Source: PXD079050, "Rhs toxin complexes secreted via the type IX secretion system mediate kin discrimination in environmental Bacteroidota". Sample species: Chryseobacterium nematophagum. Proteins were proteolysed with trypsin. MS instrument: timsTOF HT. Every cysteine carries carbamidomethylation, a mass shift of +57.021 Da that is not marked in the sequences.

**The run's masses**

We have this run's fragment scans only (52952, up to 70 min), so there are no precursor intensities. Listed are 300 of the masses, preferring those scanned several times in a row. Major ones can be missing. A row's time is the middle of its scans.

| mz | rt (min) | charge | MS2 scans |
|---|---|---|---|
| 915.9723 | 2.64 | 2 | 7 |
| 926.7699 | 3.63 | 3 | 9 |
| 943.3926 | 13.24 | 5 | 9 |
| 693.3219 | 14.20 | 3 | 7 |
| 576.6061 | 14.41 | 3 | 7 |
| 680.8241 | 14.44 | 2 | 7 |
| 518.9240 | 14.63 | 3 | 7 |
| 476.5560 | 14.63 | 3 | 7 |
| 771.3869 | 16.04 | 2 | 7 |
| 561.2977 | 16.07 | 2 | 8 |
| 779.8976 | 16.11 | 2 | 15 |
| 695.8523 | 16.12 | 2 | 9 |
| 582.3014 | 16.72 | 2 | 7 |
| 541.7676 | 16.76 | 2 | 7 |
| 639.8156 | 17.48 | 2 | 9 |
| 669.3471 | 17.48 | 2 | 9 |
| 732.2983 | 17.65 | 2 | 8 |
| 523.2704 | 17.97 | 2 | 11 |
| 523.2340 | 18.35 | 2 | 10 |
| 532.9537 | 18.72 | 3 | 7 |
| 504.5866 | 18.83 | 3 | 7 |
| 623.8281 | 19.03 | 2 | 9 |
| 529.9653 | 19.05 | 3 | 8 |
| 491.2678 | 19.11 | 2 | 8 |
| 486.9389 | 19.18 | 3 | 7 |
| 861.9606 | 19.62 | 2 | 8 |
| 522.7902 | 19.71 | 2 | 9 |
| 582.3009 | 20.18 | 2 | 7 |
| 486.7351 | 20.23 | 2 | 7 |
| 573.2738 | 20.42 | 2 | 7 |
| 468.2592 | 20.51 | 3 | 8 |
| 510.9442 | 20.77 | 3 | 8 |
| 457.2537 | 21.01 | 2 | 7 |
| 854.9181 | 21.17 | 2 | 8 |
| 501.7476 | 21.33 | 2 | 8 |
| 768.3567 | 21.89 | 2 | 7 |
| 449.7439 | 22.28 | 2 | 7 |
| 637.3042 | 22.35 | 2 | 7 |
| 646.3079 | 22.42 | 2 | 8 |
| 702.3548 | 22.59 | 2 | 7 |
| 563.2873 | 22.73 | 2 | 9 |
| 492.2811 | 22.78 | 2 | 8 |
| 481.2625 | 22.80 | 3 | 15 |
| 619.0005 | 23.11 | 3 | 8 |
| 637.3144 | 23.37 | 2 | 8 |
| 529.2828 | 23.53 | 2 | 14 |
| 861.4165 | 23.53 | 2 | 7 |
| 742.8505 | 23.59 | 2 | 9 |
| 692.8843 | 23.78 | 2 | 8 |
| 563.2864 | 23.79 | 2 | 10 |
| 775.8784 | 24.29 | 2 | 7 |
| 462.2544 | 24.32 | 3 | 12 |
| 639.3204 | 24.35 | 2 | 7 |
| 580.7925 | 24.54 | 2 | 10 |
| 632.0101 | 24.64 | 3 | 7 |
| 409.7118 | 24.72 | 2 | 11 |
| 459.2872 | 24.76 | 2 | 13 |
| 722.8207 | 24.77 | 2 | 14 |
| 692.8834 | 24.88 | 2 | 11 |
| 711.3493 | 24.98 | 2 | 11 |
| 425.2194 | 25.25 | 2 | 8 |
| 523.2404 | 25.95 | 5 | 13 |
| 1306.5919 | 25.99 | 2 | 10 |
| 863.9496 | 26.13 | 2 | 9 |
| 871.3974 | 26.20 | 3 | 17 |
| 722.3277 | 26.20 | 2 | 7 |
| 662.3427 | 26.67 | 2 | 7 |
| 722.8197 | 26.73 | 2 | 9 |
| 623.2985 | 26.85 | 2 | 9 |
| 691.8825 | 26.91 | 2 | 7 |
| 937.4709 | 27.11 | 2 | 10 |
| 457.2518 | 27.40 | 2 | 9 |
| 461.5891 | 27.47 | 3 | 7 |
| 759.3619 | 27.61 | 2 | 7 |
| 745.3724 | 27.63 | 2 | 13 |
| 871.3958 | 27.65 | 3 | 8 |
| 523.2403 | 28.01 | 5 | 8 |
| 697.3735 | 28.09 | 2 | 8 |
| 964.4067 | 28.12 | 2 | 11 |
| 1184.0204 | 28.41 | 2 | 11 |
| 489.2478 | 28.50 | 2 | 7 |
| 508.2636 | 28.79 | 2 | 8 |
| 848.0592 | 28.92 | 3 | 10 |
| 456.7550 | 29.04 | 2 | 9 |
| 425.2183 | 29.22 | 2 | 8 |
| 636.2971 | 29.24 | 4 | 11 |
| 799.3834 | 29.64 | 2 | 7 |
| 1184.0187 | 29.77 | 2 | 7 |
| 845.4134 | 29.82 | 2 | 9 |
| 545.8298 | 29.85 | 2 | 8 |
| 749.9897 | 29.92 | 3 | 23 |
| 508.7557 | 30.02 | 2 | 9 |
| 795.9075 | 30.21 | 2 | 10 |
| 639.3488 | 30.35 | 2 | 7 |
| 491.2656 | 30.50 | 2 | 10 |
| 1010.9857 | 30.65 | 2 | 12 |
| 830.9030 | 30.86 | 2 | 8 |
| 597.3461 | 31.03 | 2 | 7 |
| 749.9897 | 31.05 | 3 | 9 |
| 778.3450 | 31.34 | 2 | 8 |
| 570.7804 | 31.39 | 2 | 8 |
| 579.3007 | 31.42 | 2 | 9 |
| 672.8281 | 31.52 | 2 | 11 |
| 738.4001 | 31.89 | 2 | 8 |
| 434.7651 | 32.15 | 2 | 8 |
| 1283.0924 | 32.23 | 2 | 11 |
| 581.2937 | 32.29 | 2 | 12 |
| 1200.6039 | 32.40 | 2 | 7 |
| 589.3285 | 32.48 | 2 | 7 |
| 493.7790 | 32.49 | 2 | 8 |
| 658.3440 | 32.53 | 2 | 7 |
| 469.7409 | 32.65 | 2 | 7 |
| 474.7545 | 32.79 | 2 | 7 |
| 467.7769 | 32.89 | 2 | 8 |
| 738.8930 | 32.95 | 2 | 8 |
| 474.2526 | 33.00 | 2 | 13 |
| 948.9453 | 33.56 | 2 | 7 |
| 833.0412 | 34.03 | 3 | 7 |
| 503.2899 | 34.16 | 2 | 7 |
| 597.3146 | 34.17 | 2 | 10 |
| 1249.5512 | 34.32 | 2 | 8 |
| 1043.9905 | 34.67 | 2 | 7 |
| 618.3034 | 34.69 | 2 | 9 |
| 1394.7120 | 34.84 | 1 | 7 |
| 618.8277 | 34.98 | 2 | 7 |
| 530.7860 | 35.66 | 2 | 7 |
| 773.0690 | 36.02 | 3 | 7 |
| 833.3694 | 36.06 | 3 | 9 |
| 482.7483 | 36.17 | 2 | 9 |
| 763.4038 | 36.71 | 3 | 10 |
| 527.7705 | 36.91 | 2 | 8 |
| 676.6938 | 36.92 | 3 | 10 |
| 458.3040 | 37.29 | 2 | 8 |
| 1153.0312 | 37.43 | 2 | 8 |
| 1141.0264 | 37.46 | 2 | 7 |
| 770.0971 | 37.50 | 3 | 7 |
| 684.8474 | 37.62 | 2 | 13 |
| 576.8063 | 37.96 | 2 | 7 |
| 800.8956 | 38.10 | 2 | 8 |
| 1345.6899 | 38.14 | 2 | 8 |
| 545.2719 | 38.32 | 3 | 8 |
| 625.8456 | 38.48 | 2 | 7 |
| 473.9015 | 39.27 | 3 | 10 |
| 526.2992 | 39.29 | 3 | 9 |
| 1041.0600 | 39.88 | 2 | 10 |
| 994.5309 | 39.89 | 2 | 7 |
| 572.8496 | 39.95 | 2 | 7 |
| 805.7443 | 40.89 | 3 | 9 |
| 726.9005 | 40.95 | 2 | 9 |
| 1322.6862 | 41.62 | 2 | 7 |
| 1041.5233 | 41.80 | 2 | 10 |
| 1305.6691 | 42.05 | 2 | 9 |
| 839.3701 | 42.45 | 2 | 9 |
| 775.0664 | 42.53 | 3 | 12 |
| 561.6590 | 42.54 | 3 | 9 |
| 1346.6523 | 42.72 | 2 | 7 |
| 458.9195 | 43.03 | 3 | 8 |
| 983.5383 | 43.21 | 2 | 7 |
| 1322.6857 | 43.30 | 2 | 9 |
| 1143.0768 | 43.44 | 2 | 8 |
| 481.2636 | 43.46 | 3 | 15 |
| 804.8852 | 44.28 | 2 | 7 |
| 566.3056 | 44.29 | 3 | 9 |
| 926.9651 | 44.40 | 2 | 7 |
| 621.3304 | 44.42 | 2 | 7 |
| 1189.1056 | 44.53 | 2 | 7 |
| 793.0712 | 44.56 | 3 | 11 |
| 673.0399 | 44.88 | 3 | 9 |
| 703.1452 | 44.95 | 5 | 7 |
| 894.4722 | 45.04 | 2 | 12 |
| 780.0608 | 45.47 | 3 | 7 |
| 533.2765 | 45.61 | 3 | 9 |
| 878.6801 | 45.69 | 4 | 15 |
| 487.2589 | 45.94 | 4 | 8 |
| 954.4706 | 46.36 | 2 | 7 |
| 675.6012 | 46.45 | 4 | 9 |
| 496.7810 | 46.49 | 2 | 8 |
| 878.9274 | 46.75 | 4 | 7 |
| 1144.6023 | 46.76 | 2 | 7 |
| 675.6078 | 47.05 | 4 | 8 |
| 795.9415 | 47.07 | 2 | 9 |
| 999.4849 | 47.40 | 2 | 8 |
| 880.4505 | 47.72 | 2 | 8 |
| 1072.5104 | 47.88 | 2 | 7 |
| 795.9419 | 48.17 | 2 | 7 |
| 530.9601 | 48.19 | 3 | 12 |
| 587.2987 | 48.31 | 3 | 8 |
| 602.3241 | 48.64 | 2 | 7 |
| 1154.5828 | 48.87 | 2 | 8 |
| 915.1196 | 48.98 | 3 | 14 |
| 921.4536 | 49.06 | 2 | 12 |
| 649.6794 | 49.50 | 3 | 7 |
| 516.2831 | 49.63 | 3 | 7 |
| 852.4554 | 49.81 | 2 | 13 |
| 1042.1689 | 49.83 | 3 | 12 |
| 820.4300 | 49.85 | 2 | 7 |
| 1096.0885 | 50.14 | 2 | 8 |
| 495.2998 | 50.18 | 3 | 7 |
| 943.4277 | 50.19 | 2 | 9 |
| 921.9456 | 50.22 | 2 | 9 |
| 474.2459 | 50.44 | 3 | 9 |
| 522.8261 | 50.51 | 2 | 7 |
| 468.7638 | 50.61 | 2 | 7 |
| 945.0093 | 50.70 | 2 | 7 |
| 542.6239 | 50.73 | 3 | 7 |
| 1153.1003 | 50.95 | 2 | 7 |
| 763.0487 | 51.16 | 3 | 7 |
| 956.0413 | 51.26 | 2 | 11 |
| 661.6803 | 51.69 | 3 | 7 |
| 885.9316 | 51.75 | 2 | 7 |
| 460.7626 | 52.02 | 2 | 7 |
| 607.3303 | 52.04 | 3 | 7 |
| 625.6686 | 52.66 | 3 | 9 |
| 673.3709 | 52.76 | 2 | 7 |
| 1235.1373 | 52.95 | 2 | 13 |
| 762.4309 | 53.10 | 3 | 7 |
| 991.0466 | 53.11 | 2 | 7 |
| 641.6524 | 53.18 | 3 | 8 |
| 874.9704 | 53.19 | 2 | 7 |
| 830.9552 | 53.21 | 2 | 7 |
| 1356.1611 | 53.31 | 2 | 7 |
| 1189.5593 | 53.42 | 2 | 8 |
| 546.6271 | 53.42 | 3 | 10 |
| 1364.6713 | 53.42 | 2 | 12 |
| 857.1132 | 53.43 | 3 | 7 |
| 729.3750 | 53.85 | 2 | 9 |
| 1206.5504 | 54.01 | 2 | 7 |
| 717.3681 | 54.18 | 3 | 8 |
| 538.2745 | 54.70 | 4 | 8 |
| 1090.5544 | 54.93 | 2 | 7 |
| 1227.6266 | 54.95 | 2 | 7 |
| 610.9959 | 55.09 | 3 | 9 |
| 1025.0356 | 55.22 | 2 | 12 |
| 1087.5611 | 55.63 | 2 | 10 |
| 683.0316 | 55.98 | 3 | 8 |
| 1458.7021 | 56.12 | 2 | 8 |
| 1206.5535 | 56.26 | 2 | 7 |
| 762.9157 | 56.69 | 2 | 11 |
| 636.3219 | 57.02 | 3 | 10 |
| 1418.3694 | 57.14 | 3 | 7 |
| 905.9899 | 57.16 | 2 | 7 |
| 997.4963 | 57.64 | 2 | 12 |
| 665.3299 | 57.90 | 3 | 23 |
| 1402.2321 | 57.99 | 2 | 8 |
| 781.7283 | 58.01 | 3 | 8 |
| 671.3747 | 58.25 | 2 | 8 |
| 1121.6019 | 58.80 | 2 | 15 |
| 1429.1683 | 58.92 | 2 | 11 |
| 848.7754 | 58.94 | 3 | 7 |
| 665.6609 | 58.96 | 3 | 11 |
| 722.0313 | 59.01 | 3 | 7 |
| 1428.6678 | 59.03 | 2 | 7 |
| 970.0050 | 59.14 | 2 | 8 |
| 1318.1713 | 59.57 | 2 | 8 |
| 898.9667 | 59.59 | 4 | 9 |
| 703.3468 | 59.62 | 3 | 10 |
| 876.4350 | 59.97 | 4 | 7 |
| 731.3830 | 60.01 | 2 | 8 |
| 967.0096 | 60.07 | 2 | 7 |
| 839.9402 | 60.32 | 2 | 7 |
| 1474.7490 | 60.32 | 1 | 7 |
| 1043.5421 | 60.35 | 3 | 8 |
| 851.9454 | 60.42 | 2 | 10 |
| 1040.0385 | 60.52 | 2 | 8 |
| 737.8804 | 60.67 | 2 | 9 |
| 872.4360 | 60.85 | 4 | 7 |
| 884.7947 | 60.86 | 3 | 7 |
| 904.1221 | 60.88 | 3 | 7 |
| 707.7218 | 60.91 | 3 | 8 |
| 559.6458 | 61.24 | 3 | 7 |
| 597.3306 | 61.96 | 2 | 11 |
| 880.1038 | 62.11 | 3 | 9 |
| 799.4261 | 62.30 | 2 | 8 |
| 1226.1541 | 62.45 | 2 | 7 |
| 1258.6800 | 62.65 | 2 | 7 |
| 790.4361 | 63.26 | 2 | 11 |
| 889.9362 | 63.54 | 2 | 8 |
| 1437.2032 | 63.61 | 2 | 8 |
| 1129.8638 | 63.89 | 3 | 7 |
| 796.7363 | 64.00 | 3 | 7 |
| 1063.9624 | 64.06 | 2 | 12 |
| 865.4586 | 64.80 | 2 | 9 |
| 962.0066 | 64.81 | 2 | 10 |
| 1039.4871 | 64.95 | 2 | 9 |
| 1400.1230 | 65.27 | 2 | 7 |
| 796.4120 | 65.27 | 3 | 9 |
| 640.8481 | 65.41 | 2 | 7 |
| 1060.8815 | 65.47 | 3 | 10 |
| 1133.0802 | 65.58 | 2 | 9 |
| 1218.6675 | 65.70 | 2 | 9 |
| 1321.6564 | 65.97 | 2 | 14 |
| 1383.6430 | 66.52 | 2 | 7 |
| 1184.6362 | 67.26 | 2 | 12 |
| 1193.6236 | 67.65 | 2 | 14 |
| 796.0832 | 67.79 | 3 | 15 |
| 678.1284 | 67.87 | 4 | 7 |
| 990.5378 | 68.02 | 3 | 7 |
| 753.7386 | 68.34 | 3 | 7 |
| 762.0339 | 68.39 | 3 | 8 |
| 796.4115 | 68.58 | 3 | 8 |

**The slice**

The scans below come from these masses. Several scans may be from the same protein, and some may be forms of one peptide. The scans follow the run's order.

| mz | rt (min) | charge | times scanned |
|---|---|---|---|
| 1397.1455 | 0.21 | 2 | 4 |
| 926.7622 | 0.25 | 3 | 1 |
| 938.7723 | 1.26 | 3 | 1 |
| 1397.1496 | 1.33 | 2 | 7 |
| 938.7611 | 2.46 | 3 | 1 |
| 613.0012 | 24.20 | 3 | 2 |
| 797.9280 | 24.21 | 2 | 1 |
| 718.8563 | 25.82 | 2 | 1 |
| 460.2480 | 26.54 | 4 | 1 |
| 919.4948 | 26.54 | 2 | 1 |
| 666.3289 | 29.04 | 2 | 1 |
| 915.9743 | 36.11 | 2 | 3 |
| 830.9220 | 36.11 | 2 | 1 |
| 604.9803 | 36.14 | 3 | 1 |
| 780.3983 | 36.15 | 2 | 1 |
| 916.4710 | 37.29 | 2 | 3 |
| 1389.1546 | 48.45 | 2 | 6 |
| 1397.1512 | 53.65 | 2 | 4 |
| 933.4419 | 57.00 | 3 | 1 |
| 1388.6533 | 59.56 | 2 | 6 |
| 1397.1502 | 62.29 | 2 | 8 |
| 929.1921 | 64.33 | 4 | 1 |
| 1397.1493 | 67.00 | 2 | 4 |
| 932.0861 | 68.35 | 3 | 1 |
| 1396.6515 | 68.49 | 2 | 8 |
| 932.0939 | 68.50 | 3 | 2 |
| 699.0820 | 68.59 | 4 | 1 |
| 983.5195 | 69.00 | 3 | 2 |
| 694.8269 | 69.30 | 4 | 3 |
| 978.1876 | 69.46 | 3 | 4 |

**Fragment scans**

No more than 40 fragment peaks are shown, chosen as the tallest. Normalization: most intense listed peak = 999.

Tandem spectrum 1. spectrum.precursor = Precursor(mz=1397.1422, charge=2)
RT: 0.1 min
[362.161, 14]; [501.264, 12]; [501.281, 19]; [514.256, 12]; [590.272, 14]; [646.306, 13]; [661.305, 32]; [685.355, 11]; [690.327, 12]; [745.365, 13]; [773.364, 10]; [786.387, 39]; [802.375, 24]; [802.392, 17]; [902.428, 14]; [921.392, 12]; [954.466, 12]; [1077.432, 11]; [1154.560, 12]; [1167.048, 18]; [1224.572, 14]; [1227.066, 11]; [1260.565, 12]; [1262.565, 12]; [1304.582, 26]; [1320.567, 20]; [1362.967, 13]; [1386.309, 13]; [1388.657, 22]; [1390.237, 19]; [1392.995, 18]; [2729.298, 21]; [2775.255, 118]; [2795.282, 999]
Rank 1: NM(+15.99)VTGAAQ(+0.98)MDGAILVCAATDGPMPQTR
How sure: tentative, 50%
Lower-ranked matches: NM(+15.99)VTGAAQMDGAILVCAATDGPMPQTR with an M+1 precursor - speculative, 5%
A deamidated peptide is hard to tell from a heavier isotope of the unmodified one.
Protein: Elongation factor Tu (tuf, A0A3M7L765), if the peptide is right
Matched peaks (best match): 501.281: y4, 590.272: b6, 661.305: b7, 786.387: y7, 921.392: b9, 1304.582: y12, 1388.657: prec-NH3 2+

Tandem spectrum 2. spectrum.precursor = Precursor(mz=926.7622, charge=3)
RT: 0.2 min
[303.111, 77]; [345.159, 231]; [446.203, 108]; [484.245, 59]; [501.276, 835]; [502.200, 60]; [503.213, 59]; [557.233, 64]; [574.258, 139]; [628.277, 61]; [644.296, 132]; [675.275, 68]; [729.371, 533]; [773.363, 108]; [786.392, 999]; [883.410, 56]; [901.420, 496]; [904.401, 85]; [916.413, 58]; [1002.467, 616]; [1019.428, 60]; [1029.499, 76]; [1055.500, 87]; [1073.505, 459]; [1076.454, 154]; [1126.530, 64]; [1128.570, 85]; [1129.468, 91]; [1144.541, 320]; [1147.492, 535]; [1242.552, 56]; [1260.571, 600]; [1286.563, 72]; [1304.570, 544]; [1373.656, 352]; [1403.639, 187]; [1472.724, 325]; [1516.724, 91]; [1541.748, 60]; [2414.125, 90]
Rank 1: NMVTGAAQ(+0.98)MDGAILVCAATDGPMPQTR with an M+1 precursor
How sure: fair, 75%
Lower-ranked matches: none
Protein: Elongation factor Tu (tuf, A0A3M7L765), if the peptide is right
Matched peaks: 303.111: CAA internal, 345.159: b3, 446.203: b4, 501.276: y4, 557.233: b6-NH3, 628.277: b7-NH3, 729.371: y6, 786.392: y7, 883.410: y8-H2O, 901.420: y8, 1002.467: y9, 1055.500: y10-H2O, 1073.505: y10, 1126.530: y11-H2O, 1144.541: y11, 1286.563: y12-H2O, 1304.570: y12, 1403.639: y13, 1516.724: y14

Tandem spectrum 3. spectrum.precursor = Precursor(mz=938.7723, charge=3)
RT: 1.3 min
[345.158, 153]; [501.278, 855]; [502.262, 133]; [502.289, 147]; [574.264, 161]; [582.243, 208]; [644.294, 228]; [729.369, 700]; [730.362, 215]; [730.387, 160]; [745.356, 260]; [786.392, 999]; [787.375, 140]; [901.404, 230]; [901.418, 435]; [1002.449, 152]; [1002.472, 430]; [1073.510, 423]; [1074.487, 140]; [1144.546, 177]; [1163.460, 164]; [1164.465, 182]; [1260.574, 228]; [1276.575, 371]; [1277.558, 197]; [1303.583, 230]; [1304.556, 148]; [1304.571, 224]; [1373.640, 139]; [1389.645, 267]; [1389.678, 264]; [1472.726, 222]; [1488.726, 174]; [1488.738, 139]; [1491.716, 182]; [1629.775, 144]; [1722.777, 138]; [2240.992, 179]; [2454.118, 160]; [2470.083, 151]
Rank 1: no peptide assigned

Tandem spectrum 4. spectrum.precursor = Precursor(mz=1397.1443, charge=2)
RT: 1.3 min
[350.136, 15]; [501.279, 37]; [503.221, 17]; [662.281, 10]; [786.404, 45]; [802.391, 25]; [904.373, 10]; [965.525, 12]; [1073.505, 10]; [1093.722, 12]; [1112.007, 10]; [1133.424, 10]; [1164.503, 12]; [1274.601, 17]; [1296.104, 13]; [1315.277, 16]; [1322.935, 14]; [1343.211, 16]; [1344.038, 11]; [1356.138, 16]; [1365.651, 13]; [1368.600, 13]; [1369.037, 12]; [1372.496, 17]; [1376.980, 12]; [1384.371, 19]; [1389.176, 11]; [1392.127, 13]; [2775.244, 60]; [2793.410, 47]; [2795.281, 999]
Rank 1: NMVTGAAQ(+0.98)M(+15.99)DGAILVCAATDGPMPQTR
How sure: speculative, 30%
Lower-ranked matches: NMVTGAAQM(+15.99)DGAILVCAATDGPMPQTR with an M+1 precursor - speculative, 20%
A deamidated peptide is hard to tell from a heavier isotope of the unmodified one.
Protein: Elongation factor Tu (tuf, A0A3M7L765), if the peptide is right
Matched peaks (best match): 501.279: y4, 503.221: b5, 786.404: y7, 1073.505: y10, 1274.601: y25 2+

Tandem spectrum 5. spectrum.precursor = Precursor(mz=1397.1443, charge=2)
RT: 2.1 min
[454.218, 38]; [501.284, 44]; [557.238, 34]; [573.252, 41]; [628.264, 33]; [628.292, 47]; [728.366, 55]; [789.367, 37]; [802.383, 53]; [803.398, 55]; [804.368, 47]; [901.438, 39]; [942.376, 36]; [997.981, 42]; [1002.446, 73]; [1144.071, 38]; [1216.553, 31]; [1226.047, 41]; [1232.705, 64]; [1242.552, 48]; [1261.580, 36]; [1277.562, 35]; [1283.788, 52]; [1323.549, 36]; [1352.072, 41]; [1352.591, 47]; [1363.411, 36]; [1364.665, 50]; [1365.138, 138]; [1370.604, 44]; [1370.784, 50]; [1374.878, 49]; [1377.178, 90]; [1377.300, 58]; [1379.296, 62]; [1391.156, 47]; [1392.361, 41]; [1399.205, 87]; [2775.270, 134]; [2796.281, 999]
Rank 1: NM(+15.99)VTGAAQ(+0.98)MDGAILVCAATDGPMPQTR
How sure: speculative, 25%
Lower-ranked matches: N(+0.98)M(+15.99)VTGAAQMDGAILVCAATDGPMPQTR - speculative, 10%
The site of the modification is ambiguous.
Protein: Elongation factor Tu (tuf, A0A3M7L765), if the peptide is right
Matched peaks (best match): 501.284: y4, 1277.562: b13, 1365.138: prec-CH4SO 2+

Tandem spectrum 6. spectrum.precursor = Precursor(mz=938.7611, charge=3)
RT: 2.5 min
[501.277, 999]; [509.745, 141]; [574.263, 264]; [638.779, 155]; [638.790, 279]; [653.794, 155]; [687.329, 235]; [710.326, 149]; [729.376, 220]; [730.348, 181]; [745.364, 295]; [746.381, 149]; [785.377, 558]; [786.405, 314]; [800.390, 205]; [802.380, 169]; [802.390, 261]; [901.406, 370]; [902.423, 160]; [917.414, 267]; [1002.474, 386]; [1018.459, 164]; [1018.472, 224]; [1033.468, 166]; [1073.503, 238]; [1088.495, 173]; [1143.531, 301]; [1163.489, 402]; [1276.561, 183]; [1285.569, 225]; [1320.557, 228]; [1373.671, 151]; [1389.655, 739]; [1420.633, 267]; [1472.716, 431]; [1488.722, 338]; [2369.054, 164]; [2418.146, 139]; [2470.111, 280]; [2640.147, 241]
Rank 1: no confident match

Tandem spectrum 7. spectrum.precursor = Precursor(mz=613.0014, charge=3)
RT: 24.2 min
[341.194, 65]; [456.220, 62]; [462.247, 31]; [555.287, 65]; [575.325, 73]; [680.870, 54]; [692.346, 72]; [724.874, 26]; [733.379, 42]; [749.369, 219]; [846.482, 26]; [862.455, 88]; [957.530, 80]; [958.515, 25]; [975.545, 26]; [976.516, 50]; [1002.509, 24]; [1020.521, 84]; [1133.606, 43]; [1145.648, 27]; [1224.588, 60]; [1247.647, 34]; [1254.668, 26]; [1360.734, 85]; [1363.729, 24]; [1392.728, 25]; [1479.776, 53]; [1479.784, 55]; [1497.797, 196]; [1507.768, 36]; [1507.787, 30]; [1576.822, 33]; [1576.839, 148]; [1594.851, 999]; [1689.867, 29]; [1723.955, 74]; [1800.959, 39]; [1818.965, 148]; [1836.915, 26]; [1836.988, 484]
Rank 1: NKPHLNIGTIGHVDHGK
How sure: firm, 99%
Lower-ranked matches: none
Protein: Elongation factor Tu (tuf, A0A3M7L765)
Matched peaks: 341.194: y3, 456.220: y4, 462.247: PHLN internal, 555.287: y5, 680.870: y13 2+, 692.346: y6, 749.369: y7, 862.455: y8, 957.530: b9-H2O, 958.515: b9-NH3, 975.545: b9, 1002.509: y10-H2O, 1020.521: y10, 1133.606: y11, 1145.648: b11, 1247.647: y12, 1360.734: y13, 1479.776: b14-NH3, 1479.784: y14-H2O, 1497.797: y14, 1576.839: y15-H2O, 1594.851: y15, 1836.988: prec

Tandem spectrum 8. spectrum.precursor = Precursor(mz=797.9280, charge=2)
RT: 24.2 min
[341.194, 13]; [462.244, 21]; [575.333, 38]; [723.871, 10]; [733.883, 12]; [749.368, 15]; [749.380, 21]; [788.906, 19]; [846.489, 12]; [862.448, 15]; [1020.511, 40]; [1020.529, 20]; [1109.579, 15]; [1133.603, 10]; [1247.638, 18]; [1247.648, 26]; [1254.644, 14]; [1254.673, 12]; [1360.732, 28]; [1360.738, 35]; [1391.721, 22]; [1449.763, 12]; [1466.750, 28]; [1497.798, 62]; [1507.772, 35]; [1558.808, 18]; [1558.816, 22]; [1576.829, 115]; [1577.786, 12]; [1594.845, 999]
Against scan 7, the neutral mass is about 242.14 Da lighter. The peaks in common include that scan's y3, y7, y8, y10, y11, y12, y13 and y14.
Rank 1: PHLNIGTIGHVDHGK
How sure: firm, 99%
Lower-ranked matches: none
Protein: Elongation factor Tu (tuf, A0A3M7L765)
Matched peaks: 341.194: y3, 462.244: b4, 575.333: b5, 749.368: y7, 788.906: prec-H2O 2+, 846.489: b8, 862.448: y8, 1020.529: y10, 1133.603: y11, 1247.648: y12, 1254.673: b12, 1360.732: y13, 1391.721: b13, 1497.798: y14, 1594.845: prec

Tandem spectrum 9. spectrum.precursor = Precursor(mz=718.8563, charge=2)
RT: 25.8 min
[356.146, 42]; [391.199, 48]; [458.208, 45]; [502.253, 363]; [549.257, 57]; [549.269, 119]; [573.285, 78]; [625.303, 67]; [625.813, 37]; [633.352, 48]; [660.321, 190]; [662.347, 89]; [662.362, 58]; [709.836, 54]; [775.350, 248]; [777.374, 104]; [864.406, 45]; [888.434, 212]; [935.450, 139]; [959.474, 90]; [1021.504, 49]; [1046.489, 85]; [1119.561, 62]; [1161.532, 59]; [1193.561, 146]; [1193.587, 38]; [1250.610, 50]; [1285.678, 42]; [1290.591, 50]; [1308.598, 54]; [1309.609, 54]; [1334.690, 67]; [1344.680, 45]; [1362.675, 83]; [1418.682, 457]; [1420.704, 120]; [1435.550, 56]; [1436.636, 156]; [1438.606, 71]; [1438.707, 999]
Rank 1: KDFSAIDSAPEEK
How sure: firm, 99%
Lower-ranked matches: none
Protein: Elongation factor Tu (tuf, A0A3M7L765)
Matched peaks: 356.146: PEE internal, 391.199: b3, 502.253: y4, 549.269: b5, 573.285: y5, 660.321: y6, 662.347: b6, 709.836: prec-H2O 2+, 775.350: y7, 777.374: b7, 864.406: b8, 888.434: y8, 935.450: b9, 959.474: y9, 1046.489: y10, 1161.532: b11, 1193.561: y11, 1290.591: b12, 1308.598: y12, 1309.609: y12 M+1

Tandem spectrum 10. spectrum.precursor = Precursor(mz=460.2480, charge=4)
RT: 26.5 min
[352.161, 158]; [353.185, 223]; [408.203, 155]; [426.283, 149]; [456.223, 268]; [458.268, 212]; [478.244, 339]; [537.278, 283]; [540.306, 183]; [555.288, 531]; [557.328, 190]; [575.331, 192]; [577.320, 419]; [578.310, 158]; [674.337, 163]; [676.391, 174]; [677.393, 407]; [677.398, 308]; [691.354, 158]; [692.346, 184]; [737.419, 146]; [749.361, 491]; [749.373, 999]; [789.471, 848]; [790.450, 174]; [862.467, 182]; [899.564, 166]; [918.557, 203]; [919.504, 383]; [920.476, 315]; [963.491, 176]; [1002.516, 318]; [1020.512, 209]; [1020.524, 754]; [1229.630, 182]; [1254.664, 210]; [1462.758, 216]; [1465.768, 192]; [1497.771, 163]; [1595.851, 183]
Relative to scan 7, this peptide measures about 0.98 Da heavier. Recurring here: that scan's y4, y5, y6, y7, y8 and y10.
Rank 1: N(+0.98)KPHLNIGTIGHVDHGK
How sure: fair, 75%
Lower-ranked matches: NKPHLN(+0.98)IGTIGHVDHGK - speculative, 10%
The site of the modification is ambiguous.
Protein: Elongation factor Tu (tuf, A0A3M7L765)
Matched peaks (best match): 352.161: HVD internal, 353.185: b6 2+, 456.223: y4, 478.244: b4, 537.278: y5-H2O, 555.288: y5, 575.331: PHLNI internal, 674.337: y6-H2O, 692.346: y6, 749.373: y7, 862.467: y8, 963.491: y9, 1002.516: y10-H2O, 1020.524: y10, 1229.630: y12-H2O, 1497.771: b14

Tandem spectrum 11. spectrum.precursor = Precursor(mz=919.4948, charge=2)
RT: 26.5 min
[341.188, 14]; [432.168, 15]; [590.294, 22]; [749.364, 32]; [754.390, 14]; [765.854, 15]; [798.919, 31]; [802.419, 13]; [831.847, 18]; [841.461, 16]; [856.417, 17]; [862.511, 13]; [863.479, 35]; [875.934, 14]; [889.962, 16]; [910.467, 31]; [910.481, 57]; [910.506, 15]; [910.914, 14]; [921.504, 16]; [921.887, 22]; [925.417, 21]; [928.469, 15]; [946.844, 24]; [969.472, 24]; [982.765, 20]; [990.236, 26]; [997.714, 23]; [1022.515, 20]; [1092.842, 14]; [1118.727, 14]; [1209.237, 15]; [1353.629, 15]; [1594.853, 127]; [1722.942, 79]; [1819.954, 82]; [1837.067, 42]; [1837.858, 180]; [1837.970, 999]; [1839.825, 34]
Rank 1: NKPHLNIGTIGHVDHGK with an M+1 precursor
How sure: speculative, 30%
Lower-ranked matches: N(+0.98)KPHLNIGTIGHVDHGK - speculative, 10%
A deamidated peptide is hard to tell from a heavier isotope of the unmodified one.
Protein: Elongation factor Tu (tuf, A0A3M7L765), if the peptide is right
Matched peaks (best match): 341.188: y3, 749.364: y7, 910.481: prec-NH3 2+, 1594.853: y15, 1722.942: y16

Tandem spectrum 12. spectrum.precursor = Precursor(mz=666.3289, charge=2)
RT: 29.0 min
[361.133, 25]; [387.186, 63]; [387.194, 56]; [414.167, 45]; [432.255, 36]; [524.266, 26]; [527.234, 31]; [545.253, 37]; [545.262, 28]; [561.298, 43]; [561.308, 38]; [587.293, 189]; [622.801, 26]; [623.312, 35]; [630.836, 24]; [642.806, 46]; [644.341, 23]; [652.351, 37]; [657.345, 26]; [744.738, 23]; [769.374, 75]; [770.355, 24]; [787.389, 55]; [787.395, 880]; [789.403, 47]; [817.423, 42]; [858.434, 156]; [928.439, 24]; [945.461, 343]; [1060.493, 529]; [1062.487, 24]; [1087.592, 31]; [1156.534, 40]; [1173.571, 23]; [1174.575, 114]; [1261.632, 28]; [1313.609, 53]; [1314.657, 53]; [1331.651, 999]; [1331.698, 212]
Rank 1: SAIDSAPEEKER
How sure: firm, 99%
Lower-ranked matches: none
Protein: Elongation factor Tu (tuf, A0A3M7L765)
Matched peaks: 387.186: b4, 432.255: y3, 545.253: b6, 561.298: y4, 587.293: y10 2+, 622.801: y11 2+, 769.374: y6-H2O, 770.355: y6-NH3, 787.395: y6, 858.434: y7, 928.439: y8-NH3, 945.461: y8, 1060.493: y9, 1156.534: y10-NH3, 1173.571: y10

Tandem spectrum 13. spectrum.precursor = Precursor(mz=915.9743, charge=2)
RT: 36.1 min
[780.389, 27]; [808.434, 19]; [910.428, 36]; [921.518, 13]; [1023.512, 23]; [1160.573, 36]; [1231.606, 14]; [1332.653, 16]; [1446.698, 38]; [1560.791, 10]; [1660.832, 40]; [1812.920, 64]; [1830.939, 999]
Rank 1: GITINTAHIEYETVNR
How sure: firm, 99%
Lower-ranked matches: none
Protein: Elongation factor Tu (tuf, A0A3M7L765)
Matched peaks: 780.389: y13 2+, 808.434: b8, 910.428: y7, 921.518: b9, 1023.512: y8, 1160.573: y9, 1231.606: y10, 1332.653: y11, 1446.698: y12, 1660.832: y14, 1830.939: prec

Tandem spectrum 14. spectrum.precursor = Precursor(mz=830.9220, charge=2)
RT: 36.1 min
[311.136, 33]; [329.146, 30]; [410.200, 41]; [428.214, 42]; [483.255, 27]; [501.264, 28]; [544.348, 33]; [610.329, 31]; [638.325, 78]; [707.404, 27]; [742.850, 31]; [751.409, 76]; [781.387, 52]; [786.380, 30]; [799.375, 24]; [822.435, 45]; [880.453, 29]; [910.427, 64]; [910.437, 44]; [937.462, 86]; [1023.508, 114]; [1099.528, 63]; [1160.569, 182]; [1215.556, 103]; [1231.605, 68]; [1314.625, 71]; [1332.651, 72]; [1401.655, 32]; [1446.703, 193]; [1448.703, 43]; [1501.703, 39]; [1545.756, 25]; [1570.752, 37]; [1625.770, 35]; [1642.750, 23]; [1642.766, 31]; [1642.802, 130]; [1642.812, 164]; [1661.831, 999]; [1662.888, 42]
Against scan 13, the neutral mass is about 170.10 Da lighter. Recurring here: that scan's y7, y8, y9, y10, y11 and y12. Moved by the same mass: scan 13's b8 to 638.325 (b6 here), b9 to 751.409 (b7 here).
Rank 1: TINTAHIEYETVNR
How sure: firm, 99%
Lower-ranked matches: none
Protein: Elongation factor Tu (tuf, A0A3M7L765)
Matched peaks: 483.255: b5-H2O, 501.264: b5, 610.329: a6, 638.325: b6, 751.409: b7, 781.387: y6, 880.453: b8, 910.427: y7, 1023.508: y8, 1160.569: y9, 1231.605: y10, 1332.651: y11, 1446.703: y12

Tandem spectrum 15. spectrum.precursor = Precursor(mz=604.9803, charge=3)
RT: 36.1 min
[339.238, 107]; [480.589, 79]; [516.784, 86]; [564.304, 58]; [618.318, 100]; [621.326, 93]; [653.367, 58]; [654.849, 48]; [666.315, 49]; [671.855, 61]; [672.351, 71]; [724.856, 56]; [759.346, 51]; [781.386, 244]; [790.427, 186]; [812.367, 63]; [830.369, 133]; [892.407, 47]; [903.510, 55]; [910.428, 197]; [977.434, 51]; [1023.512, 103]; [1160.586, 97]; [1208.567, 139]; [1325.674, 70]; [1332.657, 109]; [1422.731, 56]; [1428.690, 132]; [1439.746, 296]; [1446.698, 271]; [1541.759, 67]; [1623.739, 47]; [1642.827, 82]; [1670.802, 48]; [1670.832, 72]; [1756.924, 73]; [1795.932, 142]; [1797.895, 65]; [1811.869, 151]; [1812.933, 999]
Compared with scan 13, this peptide measures about 18.01 Da lighter. The peaks in common include that scan's y7, y8, y9, y11 and y12. Moved by the same mass: scan 13's b8 to 790.427, b9 to 903.510, y14 to 1642.827.
Rank 1: GIT(-18.01)INTAHIEYETVNR
How sure: fair, 75%
Lower-ranked matches: GITINT(-18.01)AHIEYETVNR - speculative, 10%
The site of the modification is ambiguous.
Protein: Elongation factor Tu (tuf, A0A3M7L765)
Matched peaks (best match): 516.784: b10 2+, 618.318: y5, 653.367: b7, 781.386: y6, 790.427: b8, 892.407: y7-H2O, 903.510: b9, 910.428: y7, 1023.512: y8, 1160.586: y9, 1332.657: y11, 1428.690: y12-H2O, 1446.698: y12, 1541.759: y13-H2O, 1642.827: y14, 1812.933: prec

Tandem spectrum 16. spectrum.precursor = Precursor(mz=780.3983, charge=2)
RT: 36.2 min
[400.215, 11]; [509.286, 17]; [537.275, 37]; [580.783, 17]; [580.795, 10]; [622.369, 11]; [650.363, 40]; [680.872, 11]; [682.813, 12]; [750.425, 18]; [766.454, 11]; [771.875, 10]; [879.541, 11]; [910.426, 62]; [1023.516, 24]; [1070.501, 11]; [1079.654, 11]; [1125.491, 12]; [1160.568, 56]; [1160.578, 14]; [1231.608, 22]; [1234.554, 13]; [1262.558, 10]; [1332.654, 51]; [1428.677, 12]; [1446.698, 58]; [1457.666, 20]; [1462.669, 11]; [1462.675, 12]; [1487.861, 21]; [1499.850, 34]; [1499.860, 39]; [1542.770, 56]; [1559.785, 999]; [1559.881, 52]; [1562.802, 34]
Compared with scan 14, the neutral mass is about 101.05 Da lighter. Shared peaks include that scan's y7, y8, y9, y10, y11 and y12. Moved by the same mass: that scan's b5 to 400.215 (b4 here), b6 to 537.275 (b5 here), b7 to 650.363 (b6 here).
Rank 1: INTAHIEYETVNR
How sure: firm, 99%
Lower-ranked matches: none
Protein: Elongation factor Tu (tuf, A0A3M7L765)
Matched peaks: 400.215: b4, 509.286: a5, 537.275: b5, 580.783: y9 2+, 622.369: a6, 650.363: b6, 771.875: prec-NH3 2+, 910.426: y7, 1023.516: y8, 1160.568: y9, 1231.608: y10, 1332.654: y11, 1428.677: y12-H2O, 1446.698: y12, 1559.785: prec

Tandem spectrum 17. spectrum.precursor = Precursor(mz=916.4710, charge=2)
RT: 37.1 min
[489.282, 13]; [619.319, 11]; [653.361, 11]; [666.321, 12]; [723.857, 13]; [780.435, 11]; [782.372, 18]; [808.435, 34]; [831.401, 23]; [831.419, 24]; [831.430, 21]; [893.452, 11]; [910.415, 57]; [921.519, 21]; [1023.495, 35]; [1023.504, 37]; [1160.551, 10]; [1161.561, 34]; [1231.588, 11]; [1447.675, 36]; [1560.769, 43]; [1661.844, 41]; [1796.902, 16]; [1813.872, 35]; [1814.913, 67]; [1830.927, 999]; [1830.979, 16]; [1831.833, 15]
Relative to scan 13, the neutral mass is about 0.99 Da heavier. The peaks in common include scan 13's b8 and b9. Shifted by that mass: scan 13's y9 to 1161.561, y12 to 1447.675.
Rank 1: GITINTAHIEYETVN(+0.98)R
How sure: tentative, 55%
Lower-ranked matches: none
Protein: Elongation factor Tu (tuf, A0A3M7L765), if the peptide is right
Matched peaks: 653.361: b7-H2O, 780.435: a8, 782.372: y6, 808.435: b8, 831.419: y14 2+, 921.519: b9, 1161.561: y9, 1447.675: y12, 1560.769: y13

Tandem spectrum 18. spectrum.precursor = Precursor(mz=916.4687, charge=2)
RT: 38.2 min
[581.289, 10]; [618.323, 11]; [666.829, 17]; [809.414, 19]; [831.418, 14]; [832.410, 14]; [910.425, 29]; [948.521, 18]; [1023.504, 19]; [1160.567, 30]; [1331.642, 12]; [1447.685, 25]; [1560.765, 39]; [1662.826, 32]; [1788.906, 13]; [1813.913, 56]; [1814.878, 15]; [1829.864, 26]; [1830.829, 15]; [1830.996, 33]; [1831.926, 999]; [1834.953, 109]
Compared with scan 13, the neutral mass is about 0.99 Da heavier. The peaks in common include scan 13's y7, y8 and y9. Shifted by that mass: scan 13's b8 to 809.414, y12 to 1447.685.
Rank 1: GITIN(+0.98)TAHIEYETVNR
How sure: good, 90%
Lower-ranked matches: none
Protein: Elongation factor Tu (tuf, A0A3M7L765)
Matched peaks: 618.323: y5, 666.829: y11 2+, 809.414: b8, 910.425: y7, 1023.504: y8, 1160.567: y9, 1447.685: y12, 1560.765: y13, 1831.926: prec

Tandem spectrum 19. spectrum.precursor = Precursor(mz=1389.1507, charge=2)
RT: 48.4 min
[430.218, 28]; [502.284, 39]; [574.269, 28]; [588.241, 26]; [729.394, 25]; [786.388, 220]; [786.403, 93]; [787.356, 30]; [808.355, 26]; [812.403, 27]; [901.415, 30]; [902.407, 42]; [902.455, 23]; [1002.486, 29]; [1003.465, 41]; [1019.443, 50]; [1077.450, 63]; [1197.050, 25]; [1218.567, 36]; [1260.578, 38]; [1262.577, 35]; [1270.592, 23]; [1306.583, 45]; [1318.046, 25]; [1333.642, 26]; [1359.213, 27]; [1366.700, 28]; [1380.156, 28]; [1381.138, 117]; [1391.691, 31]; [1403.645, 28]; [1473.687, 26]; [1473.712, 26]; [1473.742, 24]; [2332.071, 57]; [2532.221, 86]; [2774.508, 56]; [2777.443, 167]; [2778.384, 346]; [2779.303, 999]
Rank 1: NMVTGAAQMDGAILVCAATDGPMPQTR with an M+1 precursor
How sure: tentative, 45%
Lower-ranked matches: NMVTGAAQ(+0.98)MDGAILVCAATDGPMPQTR - speculative, 10%
Protein: Elongation factor Tu (tuf, A0A3M7L765), if the peptide is right
Matched peaks (best match): 574.269: b6, 786.388: y7, 901.415: y8, 1002.486: y9, 1019.443: b10, 1260.578: b13, 1380.156: prec-NH3 2+, 1403.645: y13

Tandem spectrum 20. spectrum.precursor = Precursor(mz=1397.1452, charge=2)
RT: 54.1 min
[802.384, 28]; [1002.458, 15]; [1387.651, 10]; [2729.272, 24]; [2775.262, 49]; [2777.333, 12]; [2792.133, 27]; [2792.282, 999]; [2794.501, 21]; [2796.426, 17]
Rank 1: NMVTGAAQMDGAILVCAATDGPM(+15.99)PQTR with an M+1 precursor
How sure: speculative, 35%
Lower-ranked matches: NMVTGAAQ(+0.98)MDGAILVCAATDGPM(+15.99)PQTR - speculative, 10%
A deamidated peptide is hard to tell from a heavier isotope of the unmodified one.
Protein: Elongation factor Tu (tuf, A0A3M7L765), if the peptide is right
Matched peaks (best match): 802.384: y7, 1387.651: prec-H2O 2+, 2792.282: prec

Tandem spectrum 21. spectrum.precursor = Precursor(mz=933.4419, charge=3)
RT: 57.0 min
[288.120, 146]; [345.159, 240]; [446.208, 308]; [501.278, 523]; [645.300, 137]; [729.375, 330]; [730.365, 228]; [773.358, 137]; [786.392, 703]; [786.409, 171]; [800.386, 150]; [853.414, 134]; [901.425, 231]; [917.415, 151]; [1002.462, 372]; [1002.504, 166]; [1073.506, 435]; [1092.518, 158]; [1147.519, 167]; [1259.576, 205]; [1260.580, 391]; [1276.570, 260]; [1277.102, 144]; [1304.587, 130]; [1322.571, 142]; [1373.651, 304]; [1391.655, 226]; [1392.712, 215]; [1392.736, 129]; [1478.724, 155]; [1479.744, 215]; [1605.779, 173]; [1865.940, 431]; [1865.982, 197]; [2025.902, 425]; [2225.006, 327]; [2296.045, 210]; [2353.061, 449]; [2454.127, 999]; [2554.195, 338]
Rank 1: no reliable match

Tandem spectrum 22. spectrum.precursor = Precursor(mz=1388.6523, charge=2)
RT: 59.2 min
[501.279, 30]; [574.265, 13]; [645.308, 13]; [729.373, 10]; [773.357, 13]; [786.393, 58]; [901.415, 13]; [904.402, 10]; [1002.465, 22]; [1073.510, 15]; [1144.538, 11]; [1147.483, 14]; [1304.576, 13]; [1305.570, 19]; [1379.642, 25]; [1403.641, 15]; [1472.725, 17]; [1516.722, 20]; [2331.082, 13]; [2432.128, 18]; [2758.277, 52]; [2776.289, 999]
Rank 1: NMVTGAAQMDGAILVCAATDGPMPQTR
How sure: firm, 99%
Lower-ranked matches: none
Protein: Elongation factor Tu (tuf, A0A3M7L765)
Matched peaks: 501.279: y4, 574.265: b6, 645.308: b7, 729.373: y6, 773.357: b8, 786.393: y7, 901.415: y8, 904.402: b9, 1002.465: y9, 1073.510: y10, 1144.538: y11, 1147.483: b12, 1304.576: y12, 1305.570: y12 M+1, 1379.642: prec-H2O 2+, 1403.641: y13, 1472.725: b15, 1516.722: y14, 2331.082: y23, 2432.128: y24, 2776.289: prec

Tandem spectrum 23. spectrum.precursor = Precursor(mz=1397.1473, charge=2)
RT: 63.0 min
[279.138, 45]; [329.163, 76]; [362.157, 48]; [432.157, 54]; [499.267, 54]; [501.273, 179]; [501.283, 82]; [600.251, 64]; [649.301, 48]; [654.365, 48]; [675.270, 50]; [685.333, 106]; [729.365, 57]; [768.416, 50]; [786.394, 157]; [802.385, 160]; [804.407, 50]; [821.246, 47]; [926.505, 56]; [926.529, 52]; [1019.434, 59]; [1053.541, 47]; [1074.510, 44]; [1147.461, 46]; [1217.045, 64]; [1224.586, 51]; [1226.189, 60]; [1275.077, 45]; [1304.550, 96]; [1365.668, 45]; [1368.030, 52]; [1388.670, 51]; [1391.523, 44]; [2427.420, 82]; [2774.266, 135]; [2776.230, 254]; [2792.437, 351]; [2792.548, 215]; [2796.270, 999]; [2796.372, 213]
Rank 1: NMVTGAAQM(+15.99)DGAILVCAATDGPMPQTR with an M+1 precursor
How sure: speculative, 35%
Lower-ranked matches: N(+0.98)MVTGAAQM(+15.99)DGAILVCAATDGPMPQTR - speculative, 10%; NMVTGAAQ(+0.98)M(+15.99)DGAILVCAATDGPMPQTR - speculative, 10%
Protein: Elongation factor Tu (tuf, A0A3M7L765), if the peptide is right
Matched peaks (best match): 501.273: y4, 729.365: y6, 786.394: y7, 1074.510: y20 2+, 1224.586: y24 2+, 1304.550: y12

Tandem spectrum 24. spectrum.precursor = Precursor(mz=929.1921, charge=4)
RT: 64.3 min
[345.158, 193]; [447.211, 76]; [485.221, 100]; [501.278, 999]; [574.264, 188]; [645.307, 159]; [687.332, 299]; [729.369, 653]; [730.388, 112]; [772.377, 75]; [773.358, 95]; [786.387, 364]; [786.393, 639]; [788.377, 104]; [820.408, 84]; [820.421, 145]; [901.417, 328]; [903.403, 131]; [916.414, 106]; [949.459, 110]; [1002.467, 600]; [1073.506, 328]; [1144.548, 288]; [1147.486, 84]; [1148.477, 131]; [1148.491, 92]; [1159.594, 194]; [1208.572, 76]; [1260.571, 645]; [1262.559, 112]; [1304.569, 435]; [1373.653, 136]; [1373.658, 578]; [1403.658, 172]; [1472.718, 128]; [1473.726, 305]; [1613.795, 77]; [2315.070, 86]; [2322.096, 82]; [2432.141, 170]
Against scan 22, this peptide measures about 937.45 Da heavier. Recurring here: scan 22's b6, b7, b8, b12 and b15.
Rank 1: NMVTGAAQMDGAILVCAATDGPM(+15.99)PQTREHILLCR
How sure: tentative, 60%
Lower-ranked matches: none
Protein: Elongation factor Tu (tuf, A0A3M7L765), if the peptide is right
Matched peaks: 345.158: b3, 485.221: b5-H2O, 574.264: b6, 645.307: b7, 773.358: b8, 1147.486: b12, 1148.491: b12 M+1, 1260.571: b13, 1373.653: b14, 1472.718: b15

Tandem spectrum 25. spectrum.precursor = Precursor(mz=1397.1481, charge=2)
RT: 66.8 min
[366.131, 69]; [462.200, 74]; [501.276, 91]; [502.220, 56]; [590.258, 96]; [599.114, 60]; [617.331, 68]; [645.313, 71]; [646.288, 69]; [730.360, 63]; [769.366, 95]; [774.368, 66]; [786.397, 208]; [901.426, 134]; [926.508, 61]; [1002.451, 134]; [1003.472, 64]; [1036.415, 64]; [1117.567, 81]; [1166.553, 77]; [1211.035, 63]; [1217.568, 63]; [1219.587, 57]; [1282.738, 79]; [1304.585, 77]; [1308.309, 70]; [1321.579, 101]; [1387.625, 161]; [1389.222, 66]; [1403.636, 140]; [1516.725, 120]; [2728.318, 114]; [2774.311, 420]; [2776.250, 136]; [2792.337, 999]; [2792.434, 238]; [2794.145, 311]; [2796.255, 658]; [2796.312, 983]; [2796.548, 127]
Rank 1: NM(+15.99)VTGAAQMDGAILVCAATDGPMPQTR with an M+1 precursor
How sure: tentative, 55%
Lower-ranked matches: NM(+15.99)VTGAAQ(+0.98)MDGAILVCAATDGPMPQTR - speculative, 30%
A deamidated peptide is hard to tell from a heavier isotope of the unmodified one.
Protein: Elongation factor Tu (tuf, A0A3M7L765)
Matched peaks (best match): 462.200: b4, 501.276: y4, 590.258: b6, 769.366: y7-NH3, 786.397: y7, 901.426: y8, 1002.451: y9, 1304.585: y12, 1387.625: prec-H2O 2+, 1403.636: y13, 1516.725: y14

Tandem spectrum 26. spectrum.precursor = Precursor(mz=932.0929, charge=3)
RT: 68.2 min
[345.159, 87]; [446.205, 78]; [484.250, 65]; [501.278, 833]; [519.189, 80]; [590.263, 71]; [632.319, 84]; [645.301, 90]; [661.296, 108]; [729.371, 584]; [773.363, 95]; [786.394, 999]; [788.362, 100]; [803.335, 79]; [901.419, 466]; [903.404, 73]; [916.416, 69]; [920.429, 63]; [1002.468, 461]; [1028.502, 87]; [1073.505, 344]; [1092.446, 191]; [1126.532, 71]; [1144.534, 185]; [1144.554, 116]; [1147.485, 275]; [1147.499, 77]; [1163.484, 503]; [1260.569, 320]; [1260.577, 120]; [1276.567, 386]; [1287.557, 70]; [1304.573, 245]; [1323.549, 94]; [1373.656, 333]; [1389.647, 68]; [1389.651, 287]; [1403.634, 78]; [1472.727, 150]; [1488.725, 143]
Rank 1: NM(+15.99)VTGAAQ(+0.98)MDGAILVCAATDGPMPQTR with an M+1 precursor
How sure: fair, 65%
Lower-ranked matches: none
Protein: Elongation factor Tu (tuf, A0A3M7L765), if the peptide is right
Matched peaks: 484.250: y4-NH3, 501.278: y4, 590.263: b6, 632.319: y5, 661.296: b7, 729.371: y6, 786.394: y7, 901.419: y8, 1002.468: y9, 1073.505: y10, 1126.532: y11-H2O, 1144.534: y11, 1287.557: y12-NH3, 1304.573: y12, 1403.634: y13

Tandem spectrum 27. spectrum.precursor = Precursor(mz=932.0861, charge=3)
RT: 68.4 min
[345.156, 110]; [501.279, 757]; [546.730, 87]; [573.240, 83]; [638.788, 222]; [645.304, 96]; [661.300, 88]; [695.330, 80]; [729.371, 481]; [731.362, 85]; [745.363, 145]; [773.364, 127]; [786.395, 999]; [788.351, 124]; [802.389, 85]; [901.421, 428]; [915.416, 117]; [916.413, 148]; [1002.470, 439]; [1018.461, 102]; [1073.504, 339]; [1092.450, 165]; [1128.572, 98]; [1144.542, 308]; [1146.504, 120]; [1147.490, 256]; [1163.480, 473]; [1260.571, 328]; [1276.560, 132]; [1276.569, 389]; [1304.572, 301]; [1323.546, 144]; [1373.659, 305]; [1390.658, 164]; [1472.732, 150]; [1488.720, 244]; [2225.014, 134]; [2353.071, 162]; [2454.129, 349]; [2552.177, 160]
Rank 1: NM(+15.99)VTGAAQ(+0.98)MDGAILVCAATDGPMPQTR with an M+1 precursor
How sure: fair, 70%
Lower-ranked matches: N(+0.98)M(+15.99)VTGAAQMDGAILVCAATDGPMPQTR with an M+1 precursor - speculative, 15%
Protein: Elongation factor Tu (tuf, A0A3M7L765)
Matched peaks (best match): 501.279: y4, 573.240: b6-NH3, 661.300: b7, 729.371: y6, 786.395: y7, 901.421: y8, 1002.470: y9, 1073.504: y10, 1144.542: y11, 1304.572: y12

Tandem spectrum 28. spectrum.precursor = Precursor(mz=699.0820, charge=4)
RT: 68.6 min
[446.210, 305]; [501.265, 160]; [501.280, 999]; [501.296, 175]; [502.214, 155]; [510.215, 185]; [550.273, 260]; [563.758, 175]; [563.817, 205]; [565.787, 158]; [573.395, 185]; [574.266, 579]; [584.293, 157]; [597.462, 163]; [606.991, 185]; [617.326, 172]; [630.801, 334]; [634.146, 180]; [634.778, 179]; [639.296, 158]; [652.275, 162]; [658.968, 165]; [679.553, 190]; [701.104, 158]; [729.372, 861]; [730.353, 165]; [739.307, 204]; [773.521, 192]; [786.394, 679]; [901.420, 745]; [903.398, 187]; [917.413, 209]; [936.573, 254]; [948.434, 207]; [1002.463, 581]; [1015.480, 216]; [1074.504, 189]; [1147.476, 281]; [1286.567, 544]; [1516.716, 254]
Rank 1: NMVTGAAQM(+15.99)DGAILVCAATDGPMPQTR with an M+1 precursor
How sure: fair, 80%
Lower-ranked matches: none
Protein: Elongation factor Tu (tuf, A0A3M7L765), if the peptide is right
Matched peaks: 446.210: b4, 501.280: y4, 563.758: y11-H2O 2+, 574.266: b6, 729.372: y6, 786.394: y7, 901.420: y8, 1002.463: y9, 1074.504: y20 2+, 1286.567: y12-H2O, 1516.716: y14

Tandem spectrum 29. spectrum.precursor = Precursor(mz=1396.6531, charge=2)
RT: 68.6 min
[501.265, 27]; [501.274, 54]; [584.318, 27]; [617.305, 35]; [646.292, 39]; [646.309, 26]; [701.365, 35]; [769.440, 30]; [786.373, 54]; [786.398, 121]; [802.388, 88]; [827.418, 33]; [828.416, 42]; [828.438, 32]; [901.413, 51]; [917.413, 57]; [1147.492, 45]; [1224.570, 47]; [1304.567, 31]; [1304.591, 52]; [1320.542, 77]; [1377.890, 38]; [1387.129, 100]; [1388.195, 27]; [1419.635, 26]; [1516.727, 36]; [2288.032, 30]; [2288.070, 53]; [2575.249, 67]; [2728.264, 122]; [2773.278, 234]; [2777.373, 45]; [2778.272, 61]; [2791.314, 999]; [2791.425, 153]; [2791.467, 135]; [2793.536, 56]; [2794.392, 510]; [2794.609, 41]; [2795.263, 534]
Rank 1: NMVTGAAQM(+15.99)DGAILVCAATDGPMPQTR
How sure: speculative, 35%
Lower-ranked matches: NMVTGAAQMDGAILVCAATDGPM(+15.99)PQTR - speculative, 25%
The site of the modification is ambiguous.
Protein: Elongation factor Tu (tuf, A0A3M7L765), if the peptide is right
Matched peaks (best match): 501.274: y4, 786.398: y7, 901.413: y8, 1224.570: y24 2+, 1304.567: y12, 1516.727: y14

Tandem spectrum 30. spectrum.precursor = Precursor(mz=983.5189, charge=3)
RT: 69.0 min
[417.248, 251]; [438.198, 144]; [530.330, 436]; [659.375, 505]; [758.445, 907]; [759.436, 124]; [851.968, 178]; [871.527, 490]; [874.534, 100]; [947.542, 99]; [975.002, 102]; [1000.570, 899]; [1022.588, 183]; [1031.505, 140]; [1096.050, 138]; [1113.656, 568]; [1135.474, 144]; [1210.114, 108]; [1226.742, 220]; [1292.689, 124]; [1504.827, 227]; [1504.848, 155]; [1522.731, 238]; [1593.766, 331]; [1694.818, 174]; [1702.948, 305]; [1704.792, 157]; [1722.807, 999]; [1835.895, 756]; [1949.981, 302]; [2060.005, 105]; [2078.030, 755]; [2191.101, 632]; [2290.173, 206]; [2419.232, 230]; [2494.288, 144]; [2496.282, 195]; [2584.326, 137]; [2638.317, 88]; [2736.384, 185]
Rank 1: IVVFM(+15.99)NKVDMVDDAELLELVELELR
How sure: good, 90%
Lower-ranked matches: IVVFMNKVDM(+15.99)VDDAELLELVELELR - speculative, 5%
The site of the modification is ambiguous.
Protein: Elongation factor Tu (tuf, A0A3M7L765)
Matched peaks (best match): 417.248: y3, 530.330: y4, 659.375: y5, 758.445: y6, 871.527: y7, 947.542: b8, 975.002: b17 2+, 1000.570: y8, 1096.050: b19 2+, 1113.656: y9, 1210.114: b21 2+, 1226.742: y10, 1292.689: b11, 1522.731: b13, 1593.766: b14, 1694.818: a15, 1704.792: b15-H2O, 1722.807: b15, 1835.895: b16, 2060.005: b18-H2O, 2078.030: b18, 2191.101: b19, 2290.173: b20, 2419.232: b21, 2736.384: y23

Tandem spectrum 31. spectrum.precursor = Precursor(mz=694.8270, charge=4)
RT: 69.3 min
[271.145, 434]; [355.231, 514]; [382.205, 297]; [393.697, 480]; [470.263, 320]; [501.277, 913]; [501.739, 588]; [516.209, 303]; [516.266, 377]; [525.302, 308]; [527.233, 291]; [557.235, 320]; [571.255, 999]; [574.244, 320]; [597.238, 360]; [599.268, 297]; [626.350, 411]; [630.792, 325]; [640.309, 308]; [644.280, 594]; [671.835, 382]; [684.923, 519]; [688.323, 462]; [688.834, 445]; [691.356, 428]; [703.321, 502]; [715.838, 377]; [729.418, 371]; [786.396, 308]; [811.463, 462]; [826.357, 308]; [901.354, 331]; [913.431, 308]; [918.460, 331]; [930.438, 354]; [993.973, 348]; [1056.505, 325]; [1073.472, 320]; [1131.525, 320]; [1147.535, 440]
Rank 1: NMVTGAAQMDGAILVCAATDGPMPQTR
How sure: tentative, 60%
Lower-ranked matches: none
Protein: Elongation factor Tu (tuf, A0A3M7L765), if the peptide is right
Matched peaks: 355.231: GAIL internal, 393.697: y7 2+, 501.277: y4, 501.739: y9 2+, 557.235: b6-NH3, 644.280: y12-NH3 2+, 786.396: y7, 993.973: y19-NH3 2+

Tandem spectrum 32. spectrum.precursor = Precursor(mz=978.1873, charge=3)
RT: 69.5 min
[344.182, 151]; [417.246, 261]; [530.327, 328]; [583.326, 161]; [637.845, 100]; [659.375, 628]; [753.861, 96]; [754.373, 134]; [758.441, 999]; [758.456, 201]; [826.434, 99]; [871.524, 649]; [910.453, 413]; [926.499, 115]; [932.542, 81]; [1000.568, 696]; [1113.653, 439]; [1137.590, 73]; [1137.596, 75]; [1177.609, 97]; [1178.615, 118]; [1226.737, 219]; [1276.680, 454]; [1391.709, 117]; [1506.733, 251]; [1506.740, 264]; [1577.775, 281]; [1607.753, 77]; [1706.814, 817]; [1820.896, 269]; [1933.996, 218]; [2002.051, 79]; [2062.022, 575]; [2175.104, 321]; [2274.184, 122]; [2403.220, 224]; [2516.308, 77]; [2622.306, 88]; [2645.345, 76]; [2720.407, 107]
Compared with scan 30, this peptide measures about 15.99 Da lighter. Recurring here: that scan's y3, y4, y5, y6, y7, y8, y9 and y10. Moved by the same mass: scan 30's b11 to 1276.680, b13 to 1506.733, b14 to 1577.775, b15 to 1706.814, b18 to 2062.022.
Rank 1: IVVFMNKVDMVDDAELLELVELELR
How sure: firm, 99%
Lower-ranked matches: none
Protein: Elongation factor Tu (tuf, A0A3M7L765)
Matched peaks: 417.246: y3, 530.327: y4, 659.375: y5, 758.441: y6, 871.524: y7, 910.453: b16 2+, 1000.568: y8, 1113.653: y9, 1137.590: b20 2+, 1177.609: b10, 1178.615: b10 M+1, 1226.737: y10, 1276.680: b11, 1391.709: b12, 1506.733: b13, 1577.775: b14, 1706.814: b15, 2062.022: b18, 2175.104: b19, 2274.184: b20, 2403.220: b21, 2516.308: b22, 2645.345: b23, 2720.407: y23

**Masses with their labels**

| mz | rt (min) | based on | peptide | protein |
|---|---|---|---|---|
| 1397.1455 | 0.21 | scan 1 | NM(+15.99)VTGAAQ(+0.98)MDGAILVCAATDGPMPQTR (only a guess) | tuf, if the peptide is right |
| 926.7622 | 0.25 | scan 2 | NMVTGAAQ(+0.98)MDGAILVCAATDGPMPQTR with an M+1 precursor (uncertain) | tuf, if the peptide is right |
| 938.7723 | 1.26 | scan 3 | unassigned | - |
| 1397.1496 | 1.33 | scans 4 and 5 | NMVTGAAQ(+0.98)M(+15.99)DGAILVCAATDGPMPQTR (only a guess) | tuf, if the peptide is right |
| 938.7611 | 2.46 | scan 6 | unassigned | - |
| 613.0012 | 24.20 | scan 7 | NKPHLNIGTIGHVDHGK | tuf |
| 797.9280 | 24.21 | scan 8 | PHLNIGTIGHVDHGK | tuf |
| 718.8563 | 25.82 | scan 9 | KDFSAIDSAPEEK | tuf |
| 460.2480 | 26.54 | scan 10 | N(+0.98)KPHLNIGTIGHVDHGK (site uncertain) | tuf |
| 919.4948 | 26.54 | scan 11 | NKPHLNIGTIGHVDHGK with an M+1 precursor (only a guess) | tuf, if the peptide is right |
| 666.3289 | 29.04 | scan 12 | SAIDSAPEEKER | tuf |
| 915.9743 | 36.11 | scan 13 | GITINTAHIEYETVNR | tuf |
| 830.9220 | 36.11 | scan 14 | TINTAHIEYETVNR | tuf |
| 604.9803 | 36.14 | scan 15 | GIT(-18.01)INTAHIEYETVNR (site uncertain) | tuf |
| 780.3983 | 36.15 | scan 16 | INTAHIEYETVNR | tuf |
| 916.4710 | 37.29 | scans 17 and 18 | GITIN(+0.98)TAHIEYETVNR | tuf |
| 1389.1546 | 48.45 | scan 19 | NMVTGAAQMDGAILVCAATDGPMPQTR with an M+1 precursor (only a guess) | tuf, if the peptide is right |
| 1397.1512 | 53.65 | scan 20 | NMVTGAAQMDGAILVCAATDGPM(+15.99)PQTR with an M+1 precursor (only a guess) | tuf, if the peptide is right |
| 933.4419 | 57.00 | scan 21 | unassigned | - |
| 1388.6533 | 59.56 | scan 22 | NMVTGAAQMDGAILVCAATDGPMPQTR | tuf |
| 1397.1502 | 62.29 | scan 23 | NMVTGAAQM(+15.99)DGAILVCAATDGPMPQTR with an M+1 precursor (only a guess) | tuf, if the peptide is right |
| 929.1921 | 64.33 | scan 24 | NMVTGAAQMDGAILVCAATDGPM(+15.99)PQTREHILLCR (uncertain) | tuf, if the peptide is right |
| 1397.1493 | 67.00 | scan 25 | NM(+15.99)VTGAAQMDGAILVCAATDGPMPQTR with an M+1 precursor (uncertain) | tuf |
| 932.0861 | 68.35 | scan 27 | NM(+15.99)VTGAAQ(+0.98)MDGAILVCAATDGPMPQTR with an M+1 precursor (uncertain) | tuf |
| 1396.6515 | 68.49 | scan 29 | NMVTGAAQM(+15.99)DGAILVCAATDGPMPQTR (only a guess) | tuf, if the peptide is right |
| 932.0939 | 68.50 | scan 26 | NM(+15.99)VTGAAQ(+0.98)MDGAILVCAATDGPMPQTR with an M+1 precursor (uncertain) | tuf, if the peptide is right |
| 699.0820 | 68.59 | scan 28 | NMVTGAAQM(+15.99)DGAILVCAATDGPMPQTR with an M+1 precursor (uncertain) | tuf, if the peptide is right |
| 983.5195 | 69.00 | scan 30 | IVVFM(+15.99)NKVDMVDDAELLELVELELR (site uncertain) | tuf |
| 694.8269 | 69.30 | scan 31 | NMVTGAAQMDGAILVCAATDGPMPQTR (uncertain) | tuf, if the peptide is right |
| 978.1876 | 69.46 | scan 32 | IVVFMNKVDMVDDAELLELVELELR | tuf |

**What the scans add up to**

- Scans 7, 8, 9, 10, 12, 13, 14, 15, 16, 18, 22, 25, 27, 30 and 32: 9 peptides of Elongation factor Tu (tuf, A0A3M7L765). These scans cover residues 9-25, 45-75, 91-117 and 131-155 of its 395 residues. Scans 1, 2, 4, 5, 11, 17, 19, 20, 23, 24, 26, 28, 29 and 31 may belong here too.